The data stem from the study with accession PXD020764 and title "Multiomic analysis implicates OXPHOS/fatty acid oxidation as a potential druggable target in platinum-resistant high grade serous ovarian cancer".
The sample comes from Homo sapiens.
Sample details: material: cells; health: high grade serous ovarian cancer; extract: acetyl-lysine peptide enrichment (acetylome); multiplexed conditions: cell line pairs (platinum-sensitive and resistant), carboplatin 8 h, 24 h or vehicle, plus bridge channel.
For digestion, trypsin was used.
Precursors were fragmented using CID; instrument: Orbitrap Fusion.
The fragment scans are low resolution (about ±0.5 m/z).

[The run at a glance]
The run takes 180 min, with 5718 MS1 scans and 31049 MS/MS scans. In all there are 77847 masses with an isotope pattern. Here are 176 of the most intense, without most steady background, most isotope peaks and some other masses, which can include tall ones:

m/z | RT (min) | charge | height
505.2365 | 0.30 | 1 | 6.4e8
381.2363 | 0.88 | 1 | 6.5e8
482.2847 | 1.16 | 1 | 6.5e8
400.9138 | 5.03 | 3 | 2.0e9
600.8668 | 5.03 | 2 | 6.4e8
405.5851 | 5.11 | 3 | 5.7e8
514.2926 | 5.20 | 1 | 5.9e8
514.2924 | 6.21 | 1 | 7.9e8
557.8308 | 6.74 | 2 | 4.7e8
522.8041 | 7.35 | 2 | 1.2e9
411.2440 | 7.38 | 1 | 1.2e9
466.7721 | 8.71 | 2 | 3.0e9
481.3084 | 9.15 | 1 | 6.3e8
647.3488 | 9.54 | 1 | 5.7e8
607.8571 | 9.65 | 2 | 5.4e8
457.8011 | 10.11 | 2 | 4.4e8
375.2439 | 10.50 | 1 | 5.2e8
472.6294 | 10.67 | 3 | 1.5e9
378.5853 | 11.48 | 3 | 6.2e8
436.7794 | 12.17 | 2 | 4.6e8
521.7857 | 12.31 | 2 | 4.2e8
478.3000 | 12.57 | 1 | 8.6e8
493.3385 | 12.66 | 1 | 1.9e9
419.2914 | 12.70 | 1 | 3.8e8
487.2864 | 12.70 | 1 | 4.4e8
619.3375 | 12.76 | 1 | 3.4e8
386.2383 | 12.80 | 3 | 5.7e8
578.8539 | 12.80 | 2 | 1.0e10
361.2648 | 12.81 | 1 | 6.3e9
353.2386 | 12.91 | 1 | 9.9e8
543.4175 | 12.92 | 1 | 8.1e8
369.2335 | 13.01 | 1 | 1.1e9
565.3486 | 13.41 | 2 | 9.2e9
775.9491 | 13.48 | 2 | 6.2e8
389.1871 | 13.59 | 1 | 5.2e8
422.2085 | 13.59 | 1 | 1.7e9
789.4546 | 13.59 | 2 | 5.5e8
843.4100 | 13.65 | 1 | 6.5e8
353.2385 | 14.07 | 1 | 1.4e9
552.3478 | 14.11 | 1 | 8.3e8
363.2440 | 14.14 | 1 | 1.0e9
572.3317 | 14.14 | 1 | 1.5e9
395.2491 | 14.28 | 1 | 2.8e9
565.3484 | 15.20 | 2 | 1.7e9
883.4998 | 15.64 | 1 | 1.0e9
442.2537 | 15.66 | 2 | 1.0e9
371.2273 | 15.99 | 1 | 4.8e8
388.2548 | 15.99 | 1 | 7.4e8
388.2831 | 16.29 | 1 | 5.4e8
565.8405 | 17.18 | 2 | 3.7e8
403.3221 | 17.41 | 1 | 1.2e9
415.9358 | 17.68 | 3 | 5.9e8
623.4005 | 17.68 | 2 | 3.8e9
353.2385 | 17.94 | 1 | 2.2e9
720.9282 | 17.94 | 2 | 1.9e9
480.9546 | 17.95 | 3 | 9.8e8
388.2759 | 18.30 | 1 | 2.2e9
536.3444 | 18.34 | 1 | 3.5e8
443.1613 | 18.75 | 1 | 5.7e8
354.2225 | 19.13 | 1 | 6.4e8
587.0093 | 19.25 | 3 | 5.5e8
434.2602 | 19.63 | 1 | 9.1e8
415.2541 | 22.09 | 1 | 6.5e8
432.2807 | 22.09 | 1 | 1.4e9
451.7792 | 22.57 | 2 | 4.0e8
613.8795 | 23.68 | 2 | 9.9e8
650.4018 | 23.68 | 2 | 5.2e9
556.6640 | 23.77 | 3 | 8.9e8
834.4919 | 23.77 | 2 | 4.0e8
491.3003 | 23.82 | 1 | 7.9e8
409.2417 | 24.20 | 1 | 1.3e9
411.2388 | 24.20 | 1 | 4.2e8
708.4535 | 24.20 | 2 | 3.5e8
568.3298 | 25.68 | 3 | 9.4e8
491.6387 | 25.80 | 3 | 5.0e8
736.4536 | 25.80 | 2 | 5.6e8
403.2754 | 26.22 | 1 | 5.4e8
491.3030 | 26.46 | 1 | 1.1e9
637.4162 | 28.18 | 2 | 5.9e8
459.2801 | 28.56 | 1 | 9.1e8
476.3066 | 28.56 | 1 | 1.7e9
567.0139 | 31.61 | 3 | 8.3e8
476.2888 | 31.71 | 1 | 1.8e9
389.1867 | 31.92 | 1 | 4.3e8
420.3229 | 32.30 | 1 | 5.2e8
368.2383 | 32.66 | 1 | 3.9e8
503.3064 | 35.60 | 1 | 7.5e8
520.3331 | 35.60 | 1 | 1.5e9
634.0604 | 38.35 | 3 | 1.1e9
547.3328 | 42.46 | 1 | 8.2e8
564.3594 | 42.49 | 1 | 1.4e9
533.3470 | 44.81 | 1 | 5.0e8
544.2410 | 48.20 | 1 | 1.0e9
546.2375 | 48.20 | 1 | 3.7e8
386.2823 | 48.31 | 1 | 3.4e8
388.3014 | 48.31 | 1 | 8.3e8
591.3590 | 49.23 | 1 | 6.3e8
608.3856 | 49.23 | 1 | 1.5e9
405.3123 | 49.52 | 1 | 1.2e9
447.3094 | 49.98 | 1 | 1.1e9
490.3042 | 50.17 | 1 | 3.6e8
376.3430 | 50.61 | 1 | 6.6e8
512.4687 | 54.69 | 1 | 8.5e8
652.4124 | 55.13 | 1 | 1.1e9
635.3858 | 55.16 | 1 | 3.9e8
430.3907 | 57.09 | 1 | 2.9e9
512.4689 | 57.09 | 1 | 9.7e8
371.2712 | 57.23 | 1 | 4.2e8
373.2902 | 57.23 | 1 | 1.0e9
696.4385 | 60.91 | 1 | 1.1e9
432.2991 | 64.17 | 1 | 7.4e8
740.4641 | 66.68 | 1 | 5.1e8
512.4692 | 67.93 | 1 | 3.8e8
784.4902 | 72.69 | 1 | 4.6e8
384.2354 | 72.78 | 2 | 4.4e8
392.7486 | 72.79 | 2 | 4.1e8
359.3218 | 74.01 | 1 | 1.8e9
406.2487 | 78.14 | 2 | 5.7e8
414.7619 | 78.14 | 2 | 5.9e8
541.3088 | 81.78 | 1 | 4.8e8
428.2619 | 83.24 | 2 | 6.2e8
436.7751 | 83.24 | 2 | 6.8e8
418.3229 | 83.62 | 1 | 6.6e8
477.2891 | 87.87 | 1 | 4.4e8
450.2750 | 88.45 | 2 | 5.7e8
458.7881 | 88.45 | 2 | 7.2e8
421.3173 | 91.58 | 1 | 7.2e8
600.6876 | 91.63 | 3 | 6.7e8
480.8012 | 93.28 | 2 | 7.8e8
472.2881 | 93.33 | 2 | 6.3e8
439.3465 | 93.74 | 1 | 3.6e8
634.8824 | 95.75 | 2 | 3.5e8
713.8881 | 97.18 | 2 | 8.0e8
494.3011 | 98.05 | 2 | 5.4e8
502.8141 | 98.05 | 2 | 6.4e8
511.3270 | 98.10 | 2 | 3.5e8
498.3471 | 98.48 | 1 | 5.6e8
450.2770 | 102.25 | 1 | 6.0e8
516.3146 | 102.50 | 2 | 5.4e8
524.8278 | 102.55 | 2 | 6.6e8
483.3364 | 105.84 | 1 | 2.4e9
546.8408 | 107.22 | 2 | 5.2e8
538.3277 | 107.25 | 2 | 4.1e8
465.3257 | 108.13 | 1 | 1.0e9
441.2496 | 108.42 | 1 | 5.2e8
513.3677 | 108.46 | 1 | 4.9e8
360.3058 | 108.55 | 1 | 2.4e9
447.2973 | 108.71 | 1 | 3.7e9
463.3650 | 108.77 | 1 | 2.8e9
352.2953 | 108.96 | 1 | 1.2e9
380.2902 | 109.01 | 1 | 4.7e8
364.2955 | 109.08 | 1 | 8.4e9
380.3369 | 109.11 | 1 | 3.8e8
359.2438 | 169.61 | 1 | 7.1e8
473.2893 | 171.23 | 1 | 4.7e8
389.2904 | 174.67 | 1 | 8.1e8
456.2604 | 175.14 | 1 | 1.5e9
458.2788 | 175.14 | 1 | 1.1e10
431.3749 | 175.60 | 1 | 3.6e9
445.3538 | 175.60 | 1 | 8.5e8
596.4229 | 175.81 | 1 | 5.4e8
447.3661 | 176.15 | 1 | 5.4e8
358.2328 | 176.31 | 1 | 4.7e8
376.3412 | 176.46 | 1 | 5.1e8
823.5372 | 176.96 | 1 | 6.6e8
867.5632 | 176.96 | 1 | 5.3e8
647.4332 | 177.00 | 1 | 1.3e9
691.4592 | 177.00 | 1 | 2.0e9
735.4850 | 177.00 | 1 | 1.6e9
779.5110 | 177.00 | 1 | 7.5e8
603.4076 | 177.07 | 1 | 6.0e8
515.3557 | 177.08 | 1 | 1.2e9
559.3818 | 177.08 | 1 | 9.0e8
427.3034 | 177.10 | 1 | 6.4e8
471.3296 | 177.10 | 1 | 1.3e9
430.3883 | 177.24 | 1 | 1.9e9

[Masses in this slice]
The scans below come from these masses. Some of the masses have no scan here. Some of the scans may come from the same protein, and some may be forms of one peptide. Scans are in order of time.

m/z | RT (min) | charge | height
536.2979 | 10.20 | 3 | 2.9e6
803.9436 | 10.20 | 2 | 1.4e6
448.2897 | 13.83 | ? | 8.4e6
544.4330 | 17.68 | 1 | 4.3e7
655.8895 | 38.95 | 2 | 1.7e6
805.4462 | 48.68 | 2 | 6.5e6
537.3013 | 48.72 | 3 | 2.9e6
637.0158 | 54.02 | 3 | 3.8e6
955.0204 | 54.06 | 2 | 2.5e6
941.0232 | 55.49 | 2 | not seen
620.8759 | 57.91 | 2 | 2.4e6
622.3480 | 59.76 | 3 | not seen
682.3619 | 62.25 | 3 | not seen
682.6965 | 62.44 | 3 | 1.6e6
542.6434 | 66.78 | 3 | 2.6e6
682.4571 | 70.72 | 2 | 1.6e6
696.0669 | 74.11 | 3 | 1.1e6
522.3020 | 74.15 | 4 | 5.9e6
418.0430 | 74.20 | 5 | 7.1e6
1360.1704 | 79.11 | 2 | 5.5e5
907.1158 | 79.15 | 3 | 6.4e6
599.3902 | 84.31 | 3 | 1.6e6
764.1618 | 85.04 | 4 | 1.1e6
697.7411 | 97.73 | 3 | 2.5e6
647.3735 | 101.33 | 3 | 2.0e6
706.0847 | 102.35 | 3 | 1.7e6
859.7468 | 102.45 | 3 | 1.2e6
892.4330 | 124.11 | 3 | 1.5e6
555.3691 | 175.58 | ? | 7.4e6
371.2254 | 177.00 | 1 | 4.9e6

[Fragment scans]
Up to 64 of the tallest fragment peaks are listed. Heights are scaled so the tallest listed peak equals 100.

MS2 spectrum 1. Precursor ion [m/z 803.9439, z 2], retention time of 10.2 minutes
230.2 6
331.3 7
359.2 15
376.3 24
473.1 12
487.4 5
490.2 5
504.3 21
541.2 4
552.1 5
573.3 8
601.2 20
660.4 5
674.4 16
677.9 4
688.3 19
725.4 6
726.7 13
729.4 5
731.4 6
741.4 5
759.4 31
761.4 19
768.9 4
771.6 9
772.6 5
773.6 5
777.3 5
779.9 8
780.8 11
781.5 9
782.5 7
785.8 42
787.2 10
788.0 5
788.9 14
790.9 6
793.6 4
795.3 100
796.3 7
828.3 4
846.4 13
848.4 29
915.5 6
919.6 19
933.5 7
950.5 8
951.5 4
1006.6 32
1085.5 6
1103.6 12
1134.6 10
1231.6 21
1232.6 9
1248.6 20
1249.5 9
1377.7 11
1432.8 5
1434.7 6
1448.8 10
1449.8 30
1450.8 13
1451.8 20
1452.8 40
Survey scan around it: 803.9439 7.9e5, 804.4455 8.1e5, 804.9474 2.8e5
Call: (+229.16)-ENQSASSK(+42.01)QK(+229.16), probability 99%
Protein: MBT domain-containing protein 1 (MBTD1, Q05BQ5)
Ions assigned:
331.3  a1
359.2  b1
376.3  y1
473.1  b2
487.4  y2-NH3
504.3  y2
573.3  a3
601.2  b3
660.4  a4
674.4  y3
688.3  b4
731.4  a5
741.4  b5-H2O
759.4  b5
761.4  y4
795.3  prec-H2O^2+
828.3  b6-H2O
846.4  b6
848.4  y5
915.5  b7-H2O
919.6  y6
933.5  b7
1006.6  y7
1085.5  b8-H2O
1103.6  b8
1134.6  y8
1231.6  b9
1232.6  b9 M+1
1248.6  y9
1249.5  y9 M+1

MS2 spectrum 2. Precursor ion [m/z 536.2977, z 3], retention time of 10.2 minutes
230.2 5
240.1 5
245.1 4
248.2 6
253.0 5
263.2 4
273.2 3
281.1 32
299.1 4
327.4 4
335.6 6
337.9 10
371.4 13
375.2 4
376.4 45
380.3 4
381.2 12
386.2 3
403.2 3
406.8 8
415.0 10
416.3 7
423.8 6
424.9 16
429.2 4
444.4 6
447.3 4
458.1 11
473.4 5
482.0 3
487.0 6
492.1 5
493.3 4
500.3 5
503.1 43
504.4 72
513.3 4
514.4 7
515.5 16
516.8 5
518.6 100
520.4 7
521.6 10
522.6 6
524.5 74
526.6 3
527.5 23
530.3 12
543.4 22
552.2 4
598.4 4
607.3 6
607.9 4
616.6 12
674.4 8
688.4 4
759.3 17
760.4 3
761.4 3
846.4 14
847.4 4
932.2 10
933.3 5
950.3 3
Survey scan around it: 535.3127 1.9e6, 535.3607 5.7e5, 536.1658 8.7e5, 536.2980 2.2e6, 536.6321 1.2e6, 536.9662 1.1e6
Same neutral mass as scan 1, at another charge and at about the same time. Shared peaks include that scan's b2, b4, b5, b6, y1, y2, y3 and y4.
Call: (+229.16)-ENQSASSK(+42.01)QK(+229.16), probability 99%
Protein: MBT domain-containing protein 1 (MBTD1, Q05BQ5)
Ions assigned:
337.9  y3^2+
371.4  b5-H2O^2+
376.4  y1
381.2  y4^2+
424.9  y5^2+
458.1  b7-H2O^2+
473.4  b2
504.4  y2
530.3  prec-H2O^3+
543.4  b8-H2O^2+
552.2  b8^2+
616.6  b9^2+
674.4  y3
688.4  b4
759.3  b5
760.4  b5 M+1
761.4  y4
846.4  b6
847.4  b6 M+1

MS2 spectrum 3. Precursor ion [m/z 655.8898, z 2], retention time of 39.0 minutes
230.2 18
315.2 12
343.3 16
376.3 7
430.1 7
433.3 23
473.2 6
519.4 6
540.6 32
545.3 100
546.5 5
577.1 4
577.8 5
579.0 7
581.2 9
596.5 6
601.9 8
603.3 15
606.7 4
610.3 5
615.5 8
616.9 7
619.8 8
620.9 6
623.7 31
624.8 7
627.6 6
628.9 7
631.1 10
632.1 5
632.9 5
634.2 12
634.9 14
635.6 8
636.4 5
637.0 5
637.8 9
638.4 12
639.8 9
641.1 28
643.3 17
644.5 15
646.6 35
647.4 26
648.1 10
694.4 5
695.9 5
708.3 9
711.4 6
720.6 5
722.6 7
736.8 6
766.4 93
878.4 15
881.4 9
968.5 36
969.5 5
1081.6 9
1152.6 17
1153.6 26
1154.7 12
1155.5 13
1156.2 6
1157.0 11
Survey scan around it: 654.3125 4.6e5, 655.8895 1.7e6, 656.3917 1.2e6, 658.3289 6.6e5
Call: (+229.16)-LSDYK(+42.01)GK(+229.16), probability 99%
Protein: Peroxiredoxin-1 (PRDX1, Q06830) (or a close relative)
Ions assigned:
315.2  a1
343.3  b1
376.3  y1
433.3  y2
545.3  b3
546.5  b3 M+1
603.3  y3
646.6  prec-H2O^2+
708.3  b4
766.4  y4
878.4  b5
881.4  y5
968.5  y6
969.5  y6 M+1

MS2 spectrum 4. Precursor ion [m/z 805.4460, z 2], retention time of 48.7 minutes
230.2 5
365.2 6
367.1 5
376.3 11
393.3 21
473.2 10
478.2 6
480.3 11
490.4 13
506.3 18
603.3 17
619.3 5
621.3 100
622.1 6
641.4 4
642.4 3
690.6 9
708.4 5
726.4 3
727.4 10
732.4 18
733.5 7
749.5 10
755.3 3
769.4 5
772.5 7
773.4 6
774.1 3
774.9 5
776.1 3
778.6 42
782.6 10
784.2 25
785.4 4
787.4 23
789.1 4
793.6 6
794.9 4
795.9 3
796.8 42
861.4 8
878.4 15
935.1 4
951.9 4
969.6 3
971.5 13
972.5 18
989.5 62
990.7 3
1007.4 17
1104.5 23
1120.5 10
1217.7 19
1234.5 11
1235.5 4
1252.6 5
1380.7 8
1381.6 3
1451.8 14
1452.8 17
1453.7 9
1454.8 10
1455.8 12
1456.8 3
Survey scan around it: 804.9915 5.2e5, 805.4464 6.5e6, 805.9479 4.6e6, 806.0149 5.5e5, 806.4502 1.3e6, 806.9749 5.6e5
Call: (+229.16)-YIDQEELNK(+229.16), probability 99%
Protein: Heat shock protein HSP 90-alpha (HSP90AA1, P07900) (or a close relative)
Ions assigned:
365.2  a1
376.3  y1
393.3  b1
473.2  y2-NH3
478.2  a2
490.4  y2
506.3  b2
603.3  y3 or b3-H2O
621.3  b3
622.1  b3 M+1
732.4  y4 or b4-NH3
749.5  b4
796.8  prec-H2O^2+
861.4  y5 or b5-NH3
878.4  b5
971.5  y6-H2O
972.5  y6-NH3
989.5  y6
990.7  y6 M+1
1007.4  b6
1104.5  y7
1120.5  b7
1217.7  y8
1234.5  b8
1235.5  b8 M+1

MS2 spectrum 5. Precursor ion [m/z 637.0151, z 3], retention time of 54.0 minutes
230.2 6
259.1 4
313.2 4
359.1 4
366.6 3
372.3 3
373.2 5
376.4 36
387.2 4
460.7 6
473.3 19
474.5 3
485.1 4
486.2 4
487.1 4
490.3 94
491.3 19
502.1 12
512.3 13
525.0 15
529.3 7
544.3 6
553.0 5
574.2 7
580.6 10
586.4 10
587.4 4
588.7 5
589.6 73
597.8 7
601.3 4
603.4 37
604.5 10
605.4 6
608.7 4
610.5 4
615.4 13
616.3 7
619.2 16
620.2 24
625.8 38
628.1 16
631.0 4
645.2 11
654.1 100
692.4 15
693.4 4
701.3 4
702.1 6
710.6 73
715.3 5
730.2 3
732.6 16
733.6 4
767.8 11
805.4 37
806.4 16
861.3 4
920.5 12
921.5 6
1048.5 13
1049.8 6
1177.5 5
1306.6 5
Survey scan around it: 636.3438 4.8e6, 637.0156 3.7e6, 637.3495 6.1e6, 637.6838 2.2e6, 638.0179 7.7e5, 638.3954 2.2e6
Relative to scan 4, the neutral mass is about 299.15 Da heavier. Shared peaks include that scan's y1 and y2. Moved by the same mass: scan 4's b1 to 692.4 (b3 here), b2 to 805.4 (b4 here), b3 to 920.5 (b5 here), b4 to 1048.5 (b6 here), b5 to 1177.5 (b7 here).
Call: (+229.16)-EK(+42.01)YIDQEELNK(+229.16), probability 99%
Protein: Heat shock protein HSP 90-alpha (HSP90AA1, P07900) (or a close relative)
Ions assigned:
359.1  b1
376.4  y1
460.7  b5^2+
473.3  y2-NH3
474.5  y2-NH3 M+1
490.3  y2
491.3  y2 M+1
512.3  b2-NH3
525.0  b6^2+
529.3  b2
553.0  y7^2+
580.6  b7-H2O^2+ or b7-NH3^2+
586.4  y3-NH3
587.4  y3-NH3 M+1
589.6  b7^2+
603.4  y3
604.5  y3 M+1
645.2  b8-H2O^2+ or b8-NH3^2+
654.1  b8^2+
692.4  b3
693.4  b3 M+1
710.6  b9^2+
732.6  y4
733.6  y4 M+1
767.8  b10^2+
805.4  b4
806.4  b4 M+1
861.3  y5
920.5  b5
921.5  b5 M+1
1048.5  b6
1177.5  b7
1306.6  b8

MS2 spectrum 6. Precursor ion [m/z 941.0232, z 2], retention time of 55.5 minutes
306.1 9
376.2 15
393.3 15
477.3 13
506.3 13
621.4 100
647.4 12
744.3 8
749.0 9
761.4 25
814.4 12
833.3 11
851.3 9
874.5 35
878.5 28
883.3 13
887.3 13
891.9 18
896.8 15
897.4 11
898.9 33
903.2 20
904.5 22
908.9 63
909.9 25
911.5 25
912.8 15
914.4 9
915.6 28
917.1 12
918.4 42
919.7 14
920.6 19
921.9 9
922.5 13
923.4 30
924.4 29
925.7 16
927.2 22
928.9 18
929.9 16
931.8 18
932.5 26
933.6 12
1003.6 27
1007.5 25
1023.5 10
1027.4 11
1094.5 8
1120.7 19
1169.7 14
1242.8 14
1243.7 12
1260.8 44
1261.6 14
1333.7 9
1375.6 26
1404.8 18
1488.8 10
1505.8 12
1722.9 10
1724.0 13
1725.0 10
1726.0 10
Against scan 4, the neutral mass is about 271.15 Da heavier. Shared peaks include scan 4's b1, b2, b3, b5, b6, b7 and y1. Moved by the same mass: scan 4's b8 to 1505.8 (b10 here), y2 to 761.4 (y4 here), y6 to 1260.8 (y8 here), y7 to 1375.6 (y9 here), y8 to 1488.8 (y10 here).
Call: (+229.16)-YIDQEELNK(+42.01)TK(+229.16), probability 99%
Protein: Heat shock protein HSP 90-alpha (HSP90AA1, P07900) (or a close relative)
Ions assigned:
376.2  y1
393.3  b1
477.3  y2
506.3  b2
621.4  b3
647.4  y3
761.4  y4
874.5  y5
878.5  b5
1003.6  y6
1007.5  b6
1120.7  b7
1260.8  y8
1261.6  y8 M+1
1375.6  y9
1404.8  b9
1488.8  y10
1505.8  b10

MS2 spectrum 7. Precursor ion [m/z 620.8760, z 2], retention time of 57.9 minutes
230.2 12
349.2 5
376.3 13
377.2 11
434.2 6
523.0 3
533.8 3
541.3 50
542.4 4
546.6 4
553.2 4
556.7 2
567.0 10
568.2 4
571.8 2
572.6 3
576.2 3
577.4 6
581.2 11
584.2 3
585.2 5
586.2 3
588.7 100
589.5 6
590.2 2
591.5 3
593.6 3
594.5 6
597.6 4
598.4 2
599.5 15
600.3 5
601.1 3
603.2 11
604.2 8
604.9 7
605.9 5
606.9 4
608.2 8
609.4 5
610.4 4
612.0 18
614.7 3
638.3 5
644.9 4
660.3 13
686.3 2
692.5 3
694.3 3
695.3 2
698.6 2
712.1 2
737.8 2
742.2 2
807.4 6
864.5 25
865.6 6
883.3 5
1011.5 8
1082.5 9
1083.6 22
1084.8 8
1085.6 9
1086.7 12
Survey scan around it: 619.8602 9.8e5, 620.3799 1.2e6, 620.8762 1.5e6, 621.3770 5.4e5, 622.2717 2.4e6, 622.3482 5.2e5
Call: (+229.16)-FGFGGK(+42.01)K(+229.16), probability 99%
Protein: Probable rRNA-processing protein EBP2 (EBNA1BP2, Q99848)
Ions assigned:
349.2  a1
376.3  y1
377.2  b1
434.2  b2
553.2  a3
581.2  b3
603.2  y3
612.0  prec-H2O^2+
638.3  b4
660.3  y4
695.3  b5
807.4  y5
864.5  y6
865.6  y6 M+1

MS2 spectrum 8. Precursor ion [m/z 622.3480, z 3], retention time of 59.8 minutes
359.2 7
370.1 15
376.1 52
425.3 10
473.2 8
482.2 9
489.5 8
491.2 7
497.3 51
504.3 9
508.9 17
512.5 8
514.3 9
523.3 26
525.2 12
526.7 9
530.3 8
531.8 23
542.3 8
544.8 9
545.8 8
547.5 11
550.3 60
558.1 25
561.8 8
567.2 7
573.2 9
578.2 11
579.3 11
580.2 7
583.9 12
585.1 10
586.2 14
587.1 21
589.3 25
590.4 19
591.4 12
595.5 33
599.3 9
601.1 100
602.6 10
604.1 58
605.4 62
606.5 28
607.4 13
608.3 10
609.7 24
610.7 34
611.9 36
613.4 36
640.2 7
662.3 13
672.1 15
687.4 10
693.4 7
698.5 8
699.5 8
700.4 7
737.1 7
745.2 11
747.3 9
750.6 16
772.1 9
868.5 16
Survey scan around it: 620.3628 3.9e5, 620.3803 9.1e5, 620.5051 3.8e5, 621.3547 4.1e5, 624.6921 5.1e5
Call: (+229.16)-IM(+15.99)ATPEQVGK(+42.01)M(+15.99)K(+229.16), probability 90%
Protein: X-ray repair cross-complementing protein 6 (XRCC6, P12956)
Ions assigned:
359.2  y1-NH3
376.1  y1 or y4^2+
489.5  y6^2+
508.9  b7^2+
523.3  y2
587.1  b9^2+
602.6  y8^2+
662.3  b4
672.1  b10^2+
693.4  y3
750.6  y4

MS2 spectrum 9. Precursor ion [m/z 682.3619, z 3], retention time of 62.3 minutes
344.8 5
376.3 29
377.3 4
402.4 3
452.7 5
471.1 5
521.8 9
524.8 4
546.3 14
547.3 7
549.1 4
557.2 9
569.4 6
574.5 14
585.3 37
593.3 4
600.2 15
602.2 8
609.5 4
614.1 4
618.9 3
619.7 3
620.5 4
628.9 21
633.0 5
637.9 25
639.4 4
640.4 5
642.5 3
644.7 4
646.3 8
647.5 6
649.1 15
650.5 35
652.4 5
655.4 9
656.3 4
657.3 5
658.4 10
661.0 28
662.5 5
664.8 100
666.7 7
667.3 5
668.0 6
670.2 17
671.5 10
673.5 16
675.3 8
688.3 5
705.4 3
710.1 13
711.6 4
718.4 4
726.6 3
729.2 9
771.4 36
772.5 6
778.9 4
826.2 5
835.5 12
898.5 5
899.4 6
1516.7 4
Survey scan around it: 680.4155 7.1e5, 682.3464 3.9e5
Call: (+229.16)-EGLELPEDEEEK(+42.01)K(+229.16), probability 99%
Protein: Heat shock protein HSP 90-alpha (HSP90AA1, P07900) (or a close relative)
Ions assigned:
376.3  y1
377.3  y1 M+1
524.8  y6^2+
546.3  y2
557.2  b8^2+ or y12-H2O^3+
628.9  y8-H2O^2+
637.9  y8^2+
657.3  y3-H2O
658.4  b4
675.3  y3
771.4  b5
772.5  b5 M+1
835.5  b12^2+
1516.7  y10

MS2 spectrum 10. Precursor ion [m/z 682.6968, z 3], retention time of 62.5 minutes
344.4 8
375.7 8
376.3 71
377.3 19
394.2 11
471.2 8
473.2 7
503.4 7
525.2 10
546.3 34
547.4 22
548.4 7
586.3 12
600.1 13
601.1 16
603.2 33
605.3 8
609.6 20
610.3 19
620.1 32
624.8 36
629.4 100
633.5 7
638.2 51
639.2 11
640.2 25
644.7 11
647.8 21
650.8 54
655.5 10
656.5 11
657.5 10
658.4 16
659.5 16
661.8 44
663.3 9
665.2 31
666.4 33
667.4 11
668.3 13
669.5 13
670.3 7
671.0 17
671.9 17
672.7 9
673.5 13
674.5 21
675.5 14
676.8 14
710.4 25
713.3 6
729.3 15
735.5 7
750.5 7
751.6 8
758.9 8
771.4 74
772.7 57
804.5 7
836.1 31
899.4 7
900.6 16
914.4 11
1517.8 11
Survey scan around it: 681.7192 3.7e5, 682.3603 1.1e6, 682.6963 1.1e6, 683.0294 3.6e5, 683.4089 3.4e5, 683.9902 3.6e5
Call: (+229.16)-EGLELPEDEEEK(+42.01)K(+229.16) at M+1, probability 99%
Protein: Heat shock protein HSP 90-alpha (HSP90AA1, P07900) (or a close relative)
Ions assigned:
376.3  y1
377.3  y1 M+1
525.2  y6^2+
546.3  y2
638.2  y8^2+
658.4  b4 or y3-NH3
758.9  y10^2+
771.4  b5
804.5  y4

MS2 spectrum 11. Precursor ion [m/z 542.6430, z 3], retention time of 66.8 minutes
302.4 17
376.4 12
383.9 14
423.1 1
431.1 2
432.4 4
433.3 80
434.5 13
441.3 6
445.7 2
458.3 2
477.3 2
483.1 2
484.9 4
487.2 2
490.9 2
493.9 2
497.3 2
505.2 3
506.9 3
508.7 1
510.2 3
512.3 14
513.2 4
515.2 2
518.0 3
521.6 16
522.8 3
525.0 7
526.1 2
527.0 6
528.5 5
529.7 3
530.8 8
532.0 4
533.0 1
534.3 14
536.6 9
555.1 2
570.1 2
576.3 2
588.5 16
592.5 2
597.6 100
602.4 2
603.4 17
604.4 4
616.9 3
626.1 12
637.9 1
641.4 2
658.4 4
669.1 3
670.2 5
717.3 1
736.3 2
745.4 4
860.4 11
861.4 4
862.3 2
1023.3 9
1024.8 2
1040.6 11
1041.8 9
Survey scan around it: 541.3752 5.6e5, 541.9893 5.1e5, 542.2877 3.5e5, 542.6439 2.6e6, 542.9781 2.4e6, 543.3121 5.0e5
Compared with scan 3, the neutral mass is about 315.14 Da heavier. Recurring here: that scan's y1, y2 and y3. Moved by the same mass: that scan's b1 to 658.4 (b4 here), b3 to 860.4 (b6 here).
Call: (+229.16)-DISLSDYK(+42.01)GK(+229.16), probability 99%
Protein: Peroxiredoxin-1 (PRDX1, Q06830)
Ions assigned:
302.4  y3^2+
376.4  y1
383.9  y4^2+
433.3  y2
434.5  y2 M+1
441.3  y5^2+
458.3  b2
484.9  y6^2+
512.3  b7^2+
536.6  prec-H2O^3+
588.5  b8-H2O^2+
597.6  b8^2+
603.4  y3
604.4  y3 M+1
626.1  b9^2+
658.4  b4
745.4  b5
860.4  b6
861.4  b6 M+1

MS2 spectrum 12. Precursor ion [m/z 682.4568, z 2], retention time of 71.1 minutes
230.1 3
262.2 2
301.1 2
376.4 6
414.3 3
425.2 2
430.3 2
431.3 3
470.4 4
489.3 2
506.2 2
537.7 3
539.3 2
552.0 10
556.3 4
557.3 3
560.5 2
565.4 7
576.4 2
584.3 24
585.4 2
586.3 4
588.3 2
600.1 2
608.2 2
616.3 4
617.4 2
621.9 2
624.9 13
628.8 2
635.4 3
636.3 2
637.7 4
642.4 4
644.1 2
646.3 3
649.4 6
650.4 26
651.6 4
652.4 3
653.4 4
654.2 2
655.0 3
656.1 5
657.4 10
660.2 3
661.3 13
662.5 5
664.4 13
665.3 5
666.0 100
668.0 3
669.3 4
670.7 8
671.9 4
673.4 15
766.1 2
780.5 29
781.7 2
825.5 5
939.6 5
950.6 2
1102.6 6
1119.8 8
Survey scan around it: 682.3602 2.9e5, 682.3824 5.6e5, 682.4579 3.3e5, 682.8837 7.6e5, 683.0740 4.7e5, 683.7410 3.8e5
Call: (+229.16)-ALK(+42.01)PPPIK(+229.16), probability 95%
Protein: X-ray repair cross-complementing protein 6 (XRCC6, P12956)
Ions assigned:
301.1  b1
376.4  y1
414.3  b2
489.3  y2
556.3  a3
584.3  b3
585.4  b3 M+1
586.3  y3
653.4  a4
664.4  b4-NH3
665.3  b4-NH3 M+1
673.4  prec-H2O^2+
780.5  y5
781.7  y5 M+1

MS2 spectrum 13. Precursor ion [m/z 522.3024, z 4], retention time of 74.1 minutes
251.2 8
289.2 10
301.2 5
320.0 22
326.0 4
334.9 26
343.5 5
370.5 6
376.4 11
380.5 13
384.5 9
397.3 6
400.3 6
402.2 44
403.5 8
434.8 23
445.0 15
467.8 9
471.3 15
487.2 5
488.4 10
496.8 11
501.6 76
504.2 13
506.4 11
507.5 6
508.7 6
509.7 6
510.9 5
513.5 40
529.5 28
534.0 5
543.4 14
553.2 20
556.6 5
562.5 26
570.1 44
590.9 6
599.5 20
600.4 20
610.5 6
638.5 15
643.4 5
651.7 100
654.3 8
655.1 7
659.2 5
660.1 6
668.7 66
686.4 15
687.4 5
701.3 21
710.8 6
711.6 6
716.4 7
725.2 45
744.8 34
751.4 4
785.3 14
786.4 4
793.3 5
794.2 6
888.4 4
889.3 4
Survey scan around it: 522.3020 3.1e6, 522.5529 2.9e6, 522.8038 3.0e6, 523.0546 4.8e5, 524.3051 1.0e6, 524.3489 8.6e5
Call: (+229.16)-LGAQSVYHLHIHVLGGR, probability 99%
Protein: Adenosine 5'-monophosphoramidase HINT2 (HINT2, Q9BX68)
Ions assigned:
289.2  y3
376.4  y7^2+
380.5  y10^3+
400.3  b2
402.2  y4
434.8  y11^3+
445.0  y8^2+
467.8  y12^3+
471.3  b3
496.8  y13^3+
501.6  y9^2+ or y5
529.5  b12^3+
543.4  b8^2+
562.5  b13^3+
570.1  y10^2+
599.5  b4
638.5  y6
651.7  y11^2+
668.7  b10^2+
686.4  b5
687.4  b5 M+1
701.3  y12^2+
725.2  b11^2+
744.8  y13^2+
751.4  y7
888.4  y8

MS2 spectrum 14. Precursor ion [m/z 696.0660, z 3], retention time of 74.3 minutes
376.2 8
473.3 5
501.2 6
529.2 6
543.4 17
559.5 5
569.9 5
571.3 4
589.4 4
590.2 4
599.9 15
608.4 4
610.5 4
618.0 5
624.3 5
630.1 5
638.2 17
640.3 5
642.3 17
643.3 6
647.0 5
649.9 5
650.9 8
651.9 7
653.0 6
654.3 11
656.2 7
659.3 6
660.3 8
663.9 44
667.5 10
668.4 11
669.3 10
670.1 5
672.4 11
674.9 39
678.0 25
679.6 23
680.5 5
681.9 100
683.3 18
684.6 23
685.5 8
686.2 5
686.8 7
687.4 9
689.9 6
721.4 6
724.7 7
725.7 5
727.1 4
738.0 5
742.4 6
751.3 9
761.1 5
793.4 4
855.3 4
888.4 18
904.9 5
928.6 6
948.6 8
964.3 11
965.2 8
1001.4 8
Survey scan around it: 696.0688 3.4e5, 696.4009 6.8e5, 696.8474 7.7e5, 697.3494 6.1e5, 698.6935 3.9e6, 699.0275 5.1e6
The same neutral mass as scan 13, in a different charge state and at about the same time. Recurring here: that scan's b8^2+, b10^2+, y6, y7, y8 and y10^2+.
Call: (+229.16)-LGAQSVYHLHIHVLGGR, probability 99%
Protein: Adenosine 5'-monophosphoramidase HINT2 (HINT2, Q9BX68)
Ions assigned:
543.4  b8^2+
569.9  y10^2+
599.9  b9^2+ or b14^3+
638.2  y6
668.4  b10^2+
751.3  y7
793.4  b12^2+
888.4  y8
1001.4  y9

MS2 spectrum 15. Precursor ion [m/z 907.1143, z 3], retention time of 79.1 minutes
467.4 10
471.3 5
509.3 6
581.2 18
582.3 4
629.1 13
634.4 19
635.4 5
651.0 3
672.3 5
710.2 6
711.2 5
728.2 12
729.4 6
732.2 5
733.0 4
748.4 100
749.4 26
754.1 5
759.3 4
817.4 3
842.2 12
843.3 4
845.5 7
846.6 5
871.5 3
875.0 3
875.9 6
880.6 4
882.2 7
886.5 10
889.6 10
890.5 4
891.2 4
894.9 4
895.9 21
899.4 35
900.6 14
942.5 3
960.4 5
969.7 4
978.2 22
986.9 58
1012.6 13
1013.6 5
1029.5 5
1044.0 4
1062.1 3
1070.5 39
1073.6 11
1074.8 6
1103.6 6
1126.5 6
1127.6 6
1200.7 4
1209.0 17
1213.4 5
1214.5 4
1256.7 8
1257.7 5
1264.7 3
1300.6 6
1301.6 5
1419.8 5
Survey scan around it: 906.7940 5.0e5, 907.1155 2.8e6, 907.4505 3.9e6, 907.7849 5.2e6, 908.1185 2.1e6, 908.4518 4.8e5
Call: (+229.16)-QIYNPPSGK(+42.01)YSSNLGNFNYER, probability 99%
Protein: a variant or close relative of Apoptosis inhibitor 5 (API5, Q9BZZ5)
Ions assigned:
467.4  y3
471.3  b2
581.2  y4
582.3  y4 M+1
629.1  b9^2+
634.4  b3
635.4  b3 M+1
651.0  y11^2+
728.2  y5
729.4  y5 M+1
748.4  b4
749.4  b4 M+1
817.4  y13^2+
842.2  y6
843.3  y6 M+1
845.5  b5
889.6  y15^2+
899.4  y7
900.6  y7 M+1
942.5  b6
986.9  y17^2+
1012.6  y8 or b7-NH3
1029.5  b7
1070.5  b17^2+
1126.5  y9
1209.0  b19^2+
1213.4  y10
1214.5  y10 M+1
1256.7  b9
1257.7  b9 M+1
1300.6  y11
1301.6  y11 M+1
1419.8  b10

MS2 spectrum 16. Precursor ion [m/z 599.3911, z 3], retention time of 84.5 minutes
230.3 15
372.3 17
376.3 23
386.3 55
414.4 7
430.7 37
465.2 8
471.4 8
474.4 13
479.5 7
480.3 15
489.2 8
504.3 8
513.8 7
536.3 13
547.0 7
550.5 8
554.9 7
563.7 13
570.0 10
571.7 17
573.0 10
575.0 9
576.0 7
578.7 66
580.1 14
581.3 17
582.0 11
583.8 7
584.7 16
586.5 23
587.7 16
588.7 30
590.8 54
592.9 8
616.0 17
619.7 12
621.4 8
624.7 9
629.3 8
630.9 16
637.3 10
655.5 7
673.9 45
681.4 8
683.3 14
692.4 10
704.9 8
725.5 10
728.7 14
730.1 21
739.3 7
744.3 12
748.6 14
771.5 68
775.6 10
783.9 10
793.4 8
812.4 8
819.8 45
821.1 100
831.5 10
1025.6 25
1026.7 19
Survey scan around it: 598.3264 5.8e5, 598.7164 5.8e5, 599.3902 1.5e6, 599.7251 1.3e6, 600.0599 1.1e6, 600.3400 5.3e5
Call: (+229.16)-ALK(+229.16)PPPIK(+42.01)LYR, probability 80%
Protein: X-ray repair cross-complementing protein 6 (XRCC6, P12956), if the peptide is right
Ions assigned:
386.3  a2 or b3^2+
414.4  b2
465.2  y7^2+
474.4  b5-H2O^2+
588.7  b7^2+
621.4  y4
673.9  b8^2+
692.4  y9^2+
730.1  b9^2+
748.6  y10^2+
771.5  b3
831.5  y6
1025.6  y8
1026.7  y8 M+1

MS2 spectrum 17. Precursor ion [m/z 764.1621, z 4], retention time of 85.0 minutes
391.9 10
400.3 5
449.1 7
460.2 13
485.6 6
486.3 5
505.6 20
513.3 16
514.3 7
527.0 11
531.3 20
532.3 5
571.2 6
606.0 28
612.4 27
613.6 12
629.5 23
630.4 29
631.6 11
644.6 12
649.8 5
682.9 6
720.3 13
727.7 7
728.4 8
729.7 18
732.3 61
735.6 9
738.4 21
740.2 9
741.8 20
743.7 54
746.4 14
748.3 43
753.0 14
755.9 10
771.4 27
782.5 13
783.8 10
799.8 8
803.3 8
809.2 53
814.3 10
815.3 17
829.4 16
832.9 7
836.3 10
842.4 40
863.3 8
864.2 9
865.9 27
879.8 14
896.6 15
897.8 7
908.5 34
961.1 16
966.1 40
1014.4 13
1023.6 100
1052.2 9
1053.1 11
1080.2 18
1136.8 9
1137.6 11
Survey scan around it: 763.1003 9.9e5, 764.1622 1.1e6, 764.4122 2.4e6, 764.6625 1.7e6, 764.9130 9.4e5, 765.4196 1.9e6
Call: (+229.16)-AVIVK(+42.01)NIDDGTSDRPYSHALVAGIDR, probability 99%
Protein: Large ribosomal subunit protein eL27 (RPL27, P61353)
Ions assigned:
391.9  b5^2+
400.3  b2
449.1  b6^2+
460.2  y4
485.6  y13^3+
513.3  b3 or y5-H2O
531.3  y5
532.3  y5 M+1
612.4  b4
613.6  b4 M+1
630.4  y6
631.6  y6 M+1
649.8  y12^2+
720.3  y20^3+
782.5  b5
809.2  b20^3+
829.4  y15^2+
896.6  b6
1052.2  b17^2+
1136.8  y21^2+

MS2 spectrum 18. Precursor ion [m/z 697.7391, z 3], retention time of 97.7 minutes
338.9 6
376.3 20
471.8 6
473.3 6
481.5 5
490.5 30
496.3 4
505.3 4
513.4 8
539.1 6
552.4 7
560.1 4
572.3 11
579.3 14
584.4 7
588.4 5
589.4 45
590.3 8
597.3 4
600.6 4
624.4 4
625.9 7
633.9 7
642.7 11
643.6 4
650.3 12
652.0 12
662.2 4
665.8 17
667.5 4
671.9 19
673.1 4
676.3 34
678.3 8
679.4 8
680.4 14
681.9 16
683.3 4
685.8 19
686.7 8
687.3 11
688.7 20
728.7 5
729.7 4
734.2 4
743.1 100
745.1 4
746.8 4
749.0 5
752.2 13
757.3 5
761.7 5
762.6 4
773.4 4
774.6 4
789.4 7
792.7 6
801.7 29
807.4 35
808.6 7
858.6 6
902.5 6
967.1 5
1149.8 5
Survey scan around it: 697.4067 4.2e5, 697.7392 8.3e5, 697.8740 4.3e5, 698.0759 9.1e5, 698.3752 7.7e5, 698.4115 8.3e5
Call: (+229.16)-YSVDIPLDK(+42.01)TVVNK(+229.16), probability 90%
Protein: Large ribosomal subunit protein eL27 (RPL27, P61353)
Ions assigned:
376.3  y1
572.3  y3-NH3
579.3  b3
589.4  y3
590.3  y3 M+1
652.0  b9^2+
743.1  b11-H2O^2+
752.2  b11^2+
801.7  b12^2+
807.4  b5
808.6  b5 M+1
858.6  b13^2+

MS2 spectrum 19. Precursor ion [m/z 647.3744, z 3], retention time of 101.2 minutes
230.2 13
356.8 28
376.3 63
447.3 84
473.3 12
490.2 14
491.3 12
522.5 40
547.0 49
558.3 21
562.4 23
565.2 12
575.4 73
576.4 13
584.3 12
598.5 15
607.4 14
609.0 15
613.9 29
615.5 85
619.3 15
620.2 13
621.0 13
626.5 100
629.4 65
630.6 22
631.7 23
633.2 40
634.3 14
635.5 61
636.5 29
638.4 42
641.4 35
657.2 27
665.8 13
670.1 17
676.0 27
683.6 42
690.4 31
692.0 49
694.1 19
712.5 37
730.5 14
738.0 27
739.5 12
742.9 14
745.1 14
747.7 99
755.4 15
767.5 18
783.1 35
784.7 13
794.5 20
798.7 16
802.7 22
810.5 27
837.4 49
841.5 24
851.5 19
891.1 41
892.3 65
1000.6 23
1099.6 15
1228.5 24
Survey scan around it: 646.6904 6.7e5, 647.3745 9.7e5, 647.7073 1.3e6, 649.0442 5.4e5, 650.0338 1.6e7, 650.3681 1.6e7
Call: (+229.16)-AYILFYVEHQAK(+229.16), probability 99%
Protein: Ubiquitin carboxyl-terminal hydrolase 3 (USP3, Q9Y6I4)
Ions assigned:
356.8  y4^2+
376.3  y1
447.3  y2
558.3  y3-NH3
575.4  y3
576.4  y3 M+1
641.4  prec-H2O^3+
683.6  b9^2+
690.4  b4
712.5  y4
747.7  b10^2+
783.1  b11^2+
837.4  b5
841.5  y5
1000.6  b6
1099.6  b7
1228.5  b8

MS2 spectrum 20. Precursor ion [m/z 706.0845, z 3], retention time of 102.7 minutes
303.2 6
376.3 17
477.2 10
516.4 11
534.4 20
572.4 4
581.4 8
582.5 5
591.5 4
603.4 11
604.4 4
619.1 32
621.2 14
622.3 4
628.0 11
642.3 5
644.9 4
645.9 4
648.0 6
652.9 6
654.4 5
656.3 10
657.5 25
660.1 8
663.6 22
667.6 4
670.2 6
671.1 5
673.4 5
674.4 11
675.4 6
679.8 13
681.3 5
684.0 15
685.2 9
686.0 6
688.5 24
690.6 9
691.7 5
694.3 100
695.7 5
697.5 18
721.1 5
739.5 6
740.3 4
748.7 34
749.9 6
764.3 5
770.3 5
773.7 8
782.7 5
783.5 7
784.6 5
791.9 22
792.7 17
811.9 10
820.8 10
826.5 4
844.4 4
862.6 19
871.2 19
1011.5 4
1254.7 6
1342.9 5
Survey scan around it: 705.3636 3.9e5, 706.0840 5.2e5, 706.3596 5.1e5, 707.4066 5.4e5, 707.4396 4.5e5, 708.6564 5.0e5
Call: (+229.16)-ADLINNLGTIAK(+42.01)SGTK(+229.16), probability 99%
Protein: Heat shock protein HSP 90-alpha (HSP90AA1, P07900) (or a close relative)
Ions assigned:
376.3  y1
477.2  y2
516.4  y3-H2O
534.4  y3
603.4  y4-H2O
619.1  b10-H2O^2+
621.2  y4
622.3  y4 M+1
628.0  b10^2+
642.3  b4
654.4  b11-H2O^2+
663.6  b11^2+
748.7  b12^2+
791.9  b13^2+
811.9  b14-NH3^2+ or b14-H2O^2+
820.8  b14^2+
844.4  y6-H2O
862.6  y6
871.2  b15^2+
1254.7  b10

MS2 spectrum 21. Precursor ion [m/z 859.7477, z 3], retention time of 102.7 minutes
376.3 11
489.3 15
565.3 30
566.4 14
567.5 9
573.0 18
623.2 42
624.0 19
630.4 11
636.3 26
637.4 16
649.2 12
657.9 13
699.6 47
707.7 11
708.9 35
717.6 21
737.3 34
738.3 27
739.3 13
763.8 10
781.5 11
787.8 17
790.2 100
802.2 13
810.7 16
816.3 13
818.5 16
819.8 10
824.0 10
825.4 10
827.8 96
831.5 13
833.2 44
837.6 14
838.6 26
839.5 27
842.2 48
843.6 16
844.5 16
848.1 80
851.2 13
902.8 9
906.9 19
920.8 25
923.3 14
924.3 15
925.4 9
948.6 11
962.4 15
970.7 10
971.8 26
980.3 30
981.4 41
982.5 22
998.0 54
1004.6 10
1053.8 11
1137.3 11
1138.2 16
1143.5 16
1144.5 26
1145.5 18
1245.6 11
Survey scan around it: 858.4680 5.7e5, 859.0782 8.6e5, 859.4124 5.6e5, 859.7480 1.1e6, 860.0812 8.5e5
Call: (+229.16)-LVTSPCCIVTSTYGWTANM(+15.99)ER, probability 90%
Protein: Heat shock protein HSP 90-alpha (HSP90AA1, P07900)
Ions assigned:
565.3  y4
566.4  y4 M+1
623.2  y10^2+
630.4  b4
636.3  y5
708.9  b12-H2O^2+
737.3  y6
827.8  b14^2+
920.8  b15^2+
923.3  y7
962.4  y8-H2O or b16-H2O^2+
971.8  b16^2+
980.3  y8
998.0  b17-H2O^2+
1143.5  y9

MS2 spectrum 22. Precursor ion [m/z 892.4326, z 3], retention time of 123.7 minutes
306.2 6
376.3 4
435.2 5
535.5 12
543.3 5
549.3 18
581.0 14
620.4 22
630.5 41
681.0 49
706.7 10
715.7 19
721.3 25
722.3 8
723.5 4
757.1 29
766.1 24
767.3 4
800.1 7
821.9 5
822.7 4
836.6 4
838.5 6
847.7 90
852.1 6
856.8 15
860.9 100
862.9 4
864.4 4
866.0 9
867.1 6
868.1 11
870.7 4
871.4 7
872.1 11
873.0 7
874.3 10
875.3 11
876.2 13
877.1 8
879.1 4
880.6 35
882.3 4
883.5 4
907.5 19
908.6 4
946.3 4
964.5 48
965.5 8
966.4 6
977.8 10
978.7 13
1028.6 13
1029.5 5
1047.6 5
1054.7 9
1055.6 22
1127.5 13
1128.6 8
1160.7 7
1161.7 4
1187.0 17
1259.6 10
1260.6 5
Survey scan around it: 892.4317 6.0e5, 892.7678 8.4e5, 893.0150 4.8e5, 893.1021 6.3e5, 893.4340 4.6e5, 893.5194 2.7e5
Call: (+229.16)-LVTSPC(+57.02)C(+57.02)IVTSTYGWTANMER, probability 99%
Protein: Heat shock protein HSP 90-alpha (HSP90AA1, P07900)
Ions assigned:
435.2  y3
543.3  b3
549.3  y4
581.0  b8^2+
620.4  y5
630.5  b4
681.0  b10^2+
715.7  b11-H2O^2+
721.3  y6
722.3  y6 M+1
766.1  b12-H2O^2+
847.7  b13-H2O^2+
856.8  b13^2+
876.2  b14-H2O^2+
907.5  y7
908.6  y7 M+1
964.5  y8
965.5  y8 M+1
977.8  b15^2+
1028.6  b16^2+
1047.6  b7
1127.5  y9
1128.6  y9 M+1
1160.7  b8
1161.7  b8 M+1
1187.0  b19^2+
1259.6  b9
1260.6  b9 M+1

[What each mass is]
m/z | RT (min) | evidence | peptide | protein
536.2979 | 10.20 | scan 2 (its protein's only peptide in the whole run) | (+229.16)-ENQSASSK(+42.01)QK(+229.16) | MBTD1 (rests on one peptide)
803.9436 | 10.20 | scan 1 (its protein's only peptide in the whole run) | (+229.16)-ENQSASSK(+42.01)QK(+229.16) | MBTD1 (rests on one peptide)
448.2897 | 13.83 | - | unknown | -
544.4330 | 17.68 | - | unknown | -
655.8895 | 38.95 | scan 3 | (+229.16)-LSDYK(+42.01)GK(+229.16) | PRDX1 (or a close relative)
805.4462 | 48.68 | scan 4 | (+229.16)-YIDQEELNK(+229.16) | HSP90AA1 (or a close relative)
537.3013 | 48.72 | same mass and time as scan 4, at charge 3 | (+229.16)-YIDQEELNK(+229.16) | HSP90AA1 (or a close relative)
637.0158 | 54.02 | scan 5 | (+229.16)-EK(+42.01)YIDQEELNK(+229.16) | HSP90AA1 (or a close relative)
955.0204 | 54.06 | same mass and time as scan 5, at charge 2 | (+229.16)-EK(+42.01)YIDQEELNK(+229.16) | HSP90AA1 (or a close relative)
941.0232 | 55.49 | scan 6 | (+229.16)-YIDQEELNK(+42.01)TK(+229.16) | HSP90AA1 (or a close relative)
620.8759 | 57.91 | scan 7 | (+229.16)-FGFGGK(+42.01)K(+229.16) | EBNA1BP2
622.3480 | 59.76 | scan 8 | (+229.16)-IM(+15.99)ATPEQVGK(+42.01)M(+15.99)K(+229.16) | XRCC6
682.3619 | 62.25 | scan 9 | (+229.16)-EGLELPEDEEEK(+42.01)K(+229.16) | HSP90AA1 (or a close relative)
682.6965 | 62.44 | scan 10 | (+229.16)-EGLELPEDEEEK(+42.01)K(+229.16) at M+1 | HSP90AA1 (or a close relative)
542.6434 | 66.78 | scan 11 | (+229.16)-DISLSDYK(+42.01)GK(+229.16) | PRDX1
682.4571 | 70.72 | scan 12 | (+229.16)-ALK(+42.01)PPPIK(+229.16) | XRCC6
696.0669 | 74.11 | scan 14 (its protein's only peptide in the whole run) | (+229.16)-LGAQSVYHLHIHVLGGR | HINT2 (rests on one peptide)
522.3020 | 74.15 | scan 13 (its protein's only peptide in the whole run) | (+229.16)-LGAQSVYHLHIHVLGGR | HINT2 (rests on one peptide)
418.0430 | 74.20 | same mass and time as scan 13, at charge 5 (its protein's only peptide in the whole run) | (+229.16)-LGAQSVYHLHIHVLGGR | HINT2 (rests on one peptide)
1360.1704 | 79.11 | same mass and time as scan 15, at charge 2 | (+229.16)-QIYNPPSGK(+42.01)YSSNLGNFNYER | a variant or close relative of API5
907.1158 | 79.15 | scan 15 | (+229.16)-QIYNPPSGK(+42.01)YSSNLGNFNYER | a variant or close relative of API5
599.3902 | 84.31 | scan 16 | (+229.16)-ALK(+229.16)PPPIK(+42.01)LYR (uncertain) | XRCC6, if the peptide is right
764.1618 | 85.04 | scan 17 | (+229.16)-AVIVK(+42.01)NIDDGTSDRPYSHALVAGIDR | RPL27
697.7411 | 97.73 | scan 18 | (+229.16)-YSVDIPLDK(+42.01)TVVNK(+229.16) | RPL27
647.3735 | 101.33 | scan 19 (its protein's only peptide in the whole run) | (+229.16)-AYILFYVEHQAK(+229.16) | USP3 (rests on one peptide)
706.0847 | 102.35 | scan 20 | (+229.16)-ADLINNLGTIAK(+42.01)SGTK(+229.16) | HSP90AA1 (or a close relative)
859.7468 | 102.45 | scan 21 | (+229.16)-LVTSPCCIVTSTYGWTANM(+15.99)ER | HSP90AA1
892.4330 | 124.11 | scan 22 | (+229.16)-LVTSPC(+57.02)C(+57.02)IVTSTYGWTANMER | HSP90AA1
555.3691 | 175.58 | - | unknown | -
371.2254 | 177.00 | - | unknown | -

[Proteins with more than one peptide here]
- Scans 3 and 11: 2 peptides of Peroxiredoxin-1 (PRDX1, Q06830). These scans cover residues 28-37 of its 199 residues. 1 of the peptides could also come from a close relative.
- Scans 4, 5, 6, 9, 10, 20, 21 and 22: 6 peptides of Heat shock protein HSP 90-alpha (HSP90AA1, P07900). These scans cover residues 101-116, 282-294, 547-559 and 592-612 of its 732 residues. 5 of the peptides could also come from a close relative.
- Scans 8 and 12: 2 peptides of X-ray repair cross-complementing protein 6 (XRCC6, P12956). These scans cover residues 280-287 and 452-463 of its 609 residues. Scan 16 may belong here too.
- Scans 17 and 18: 2 peptides of Large ribosomal subunit protein eL27 (RPL27, P61353). These scans cover residues 23-48 and 85-98 of its 136 residues.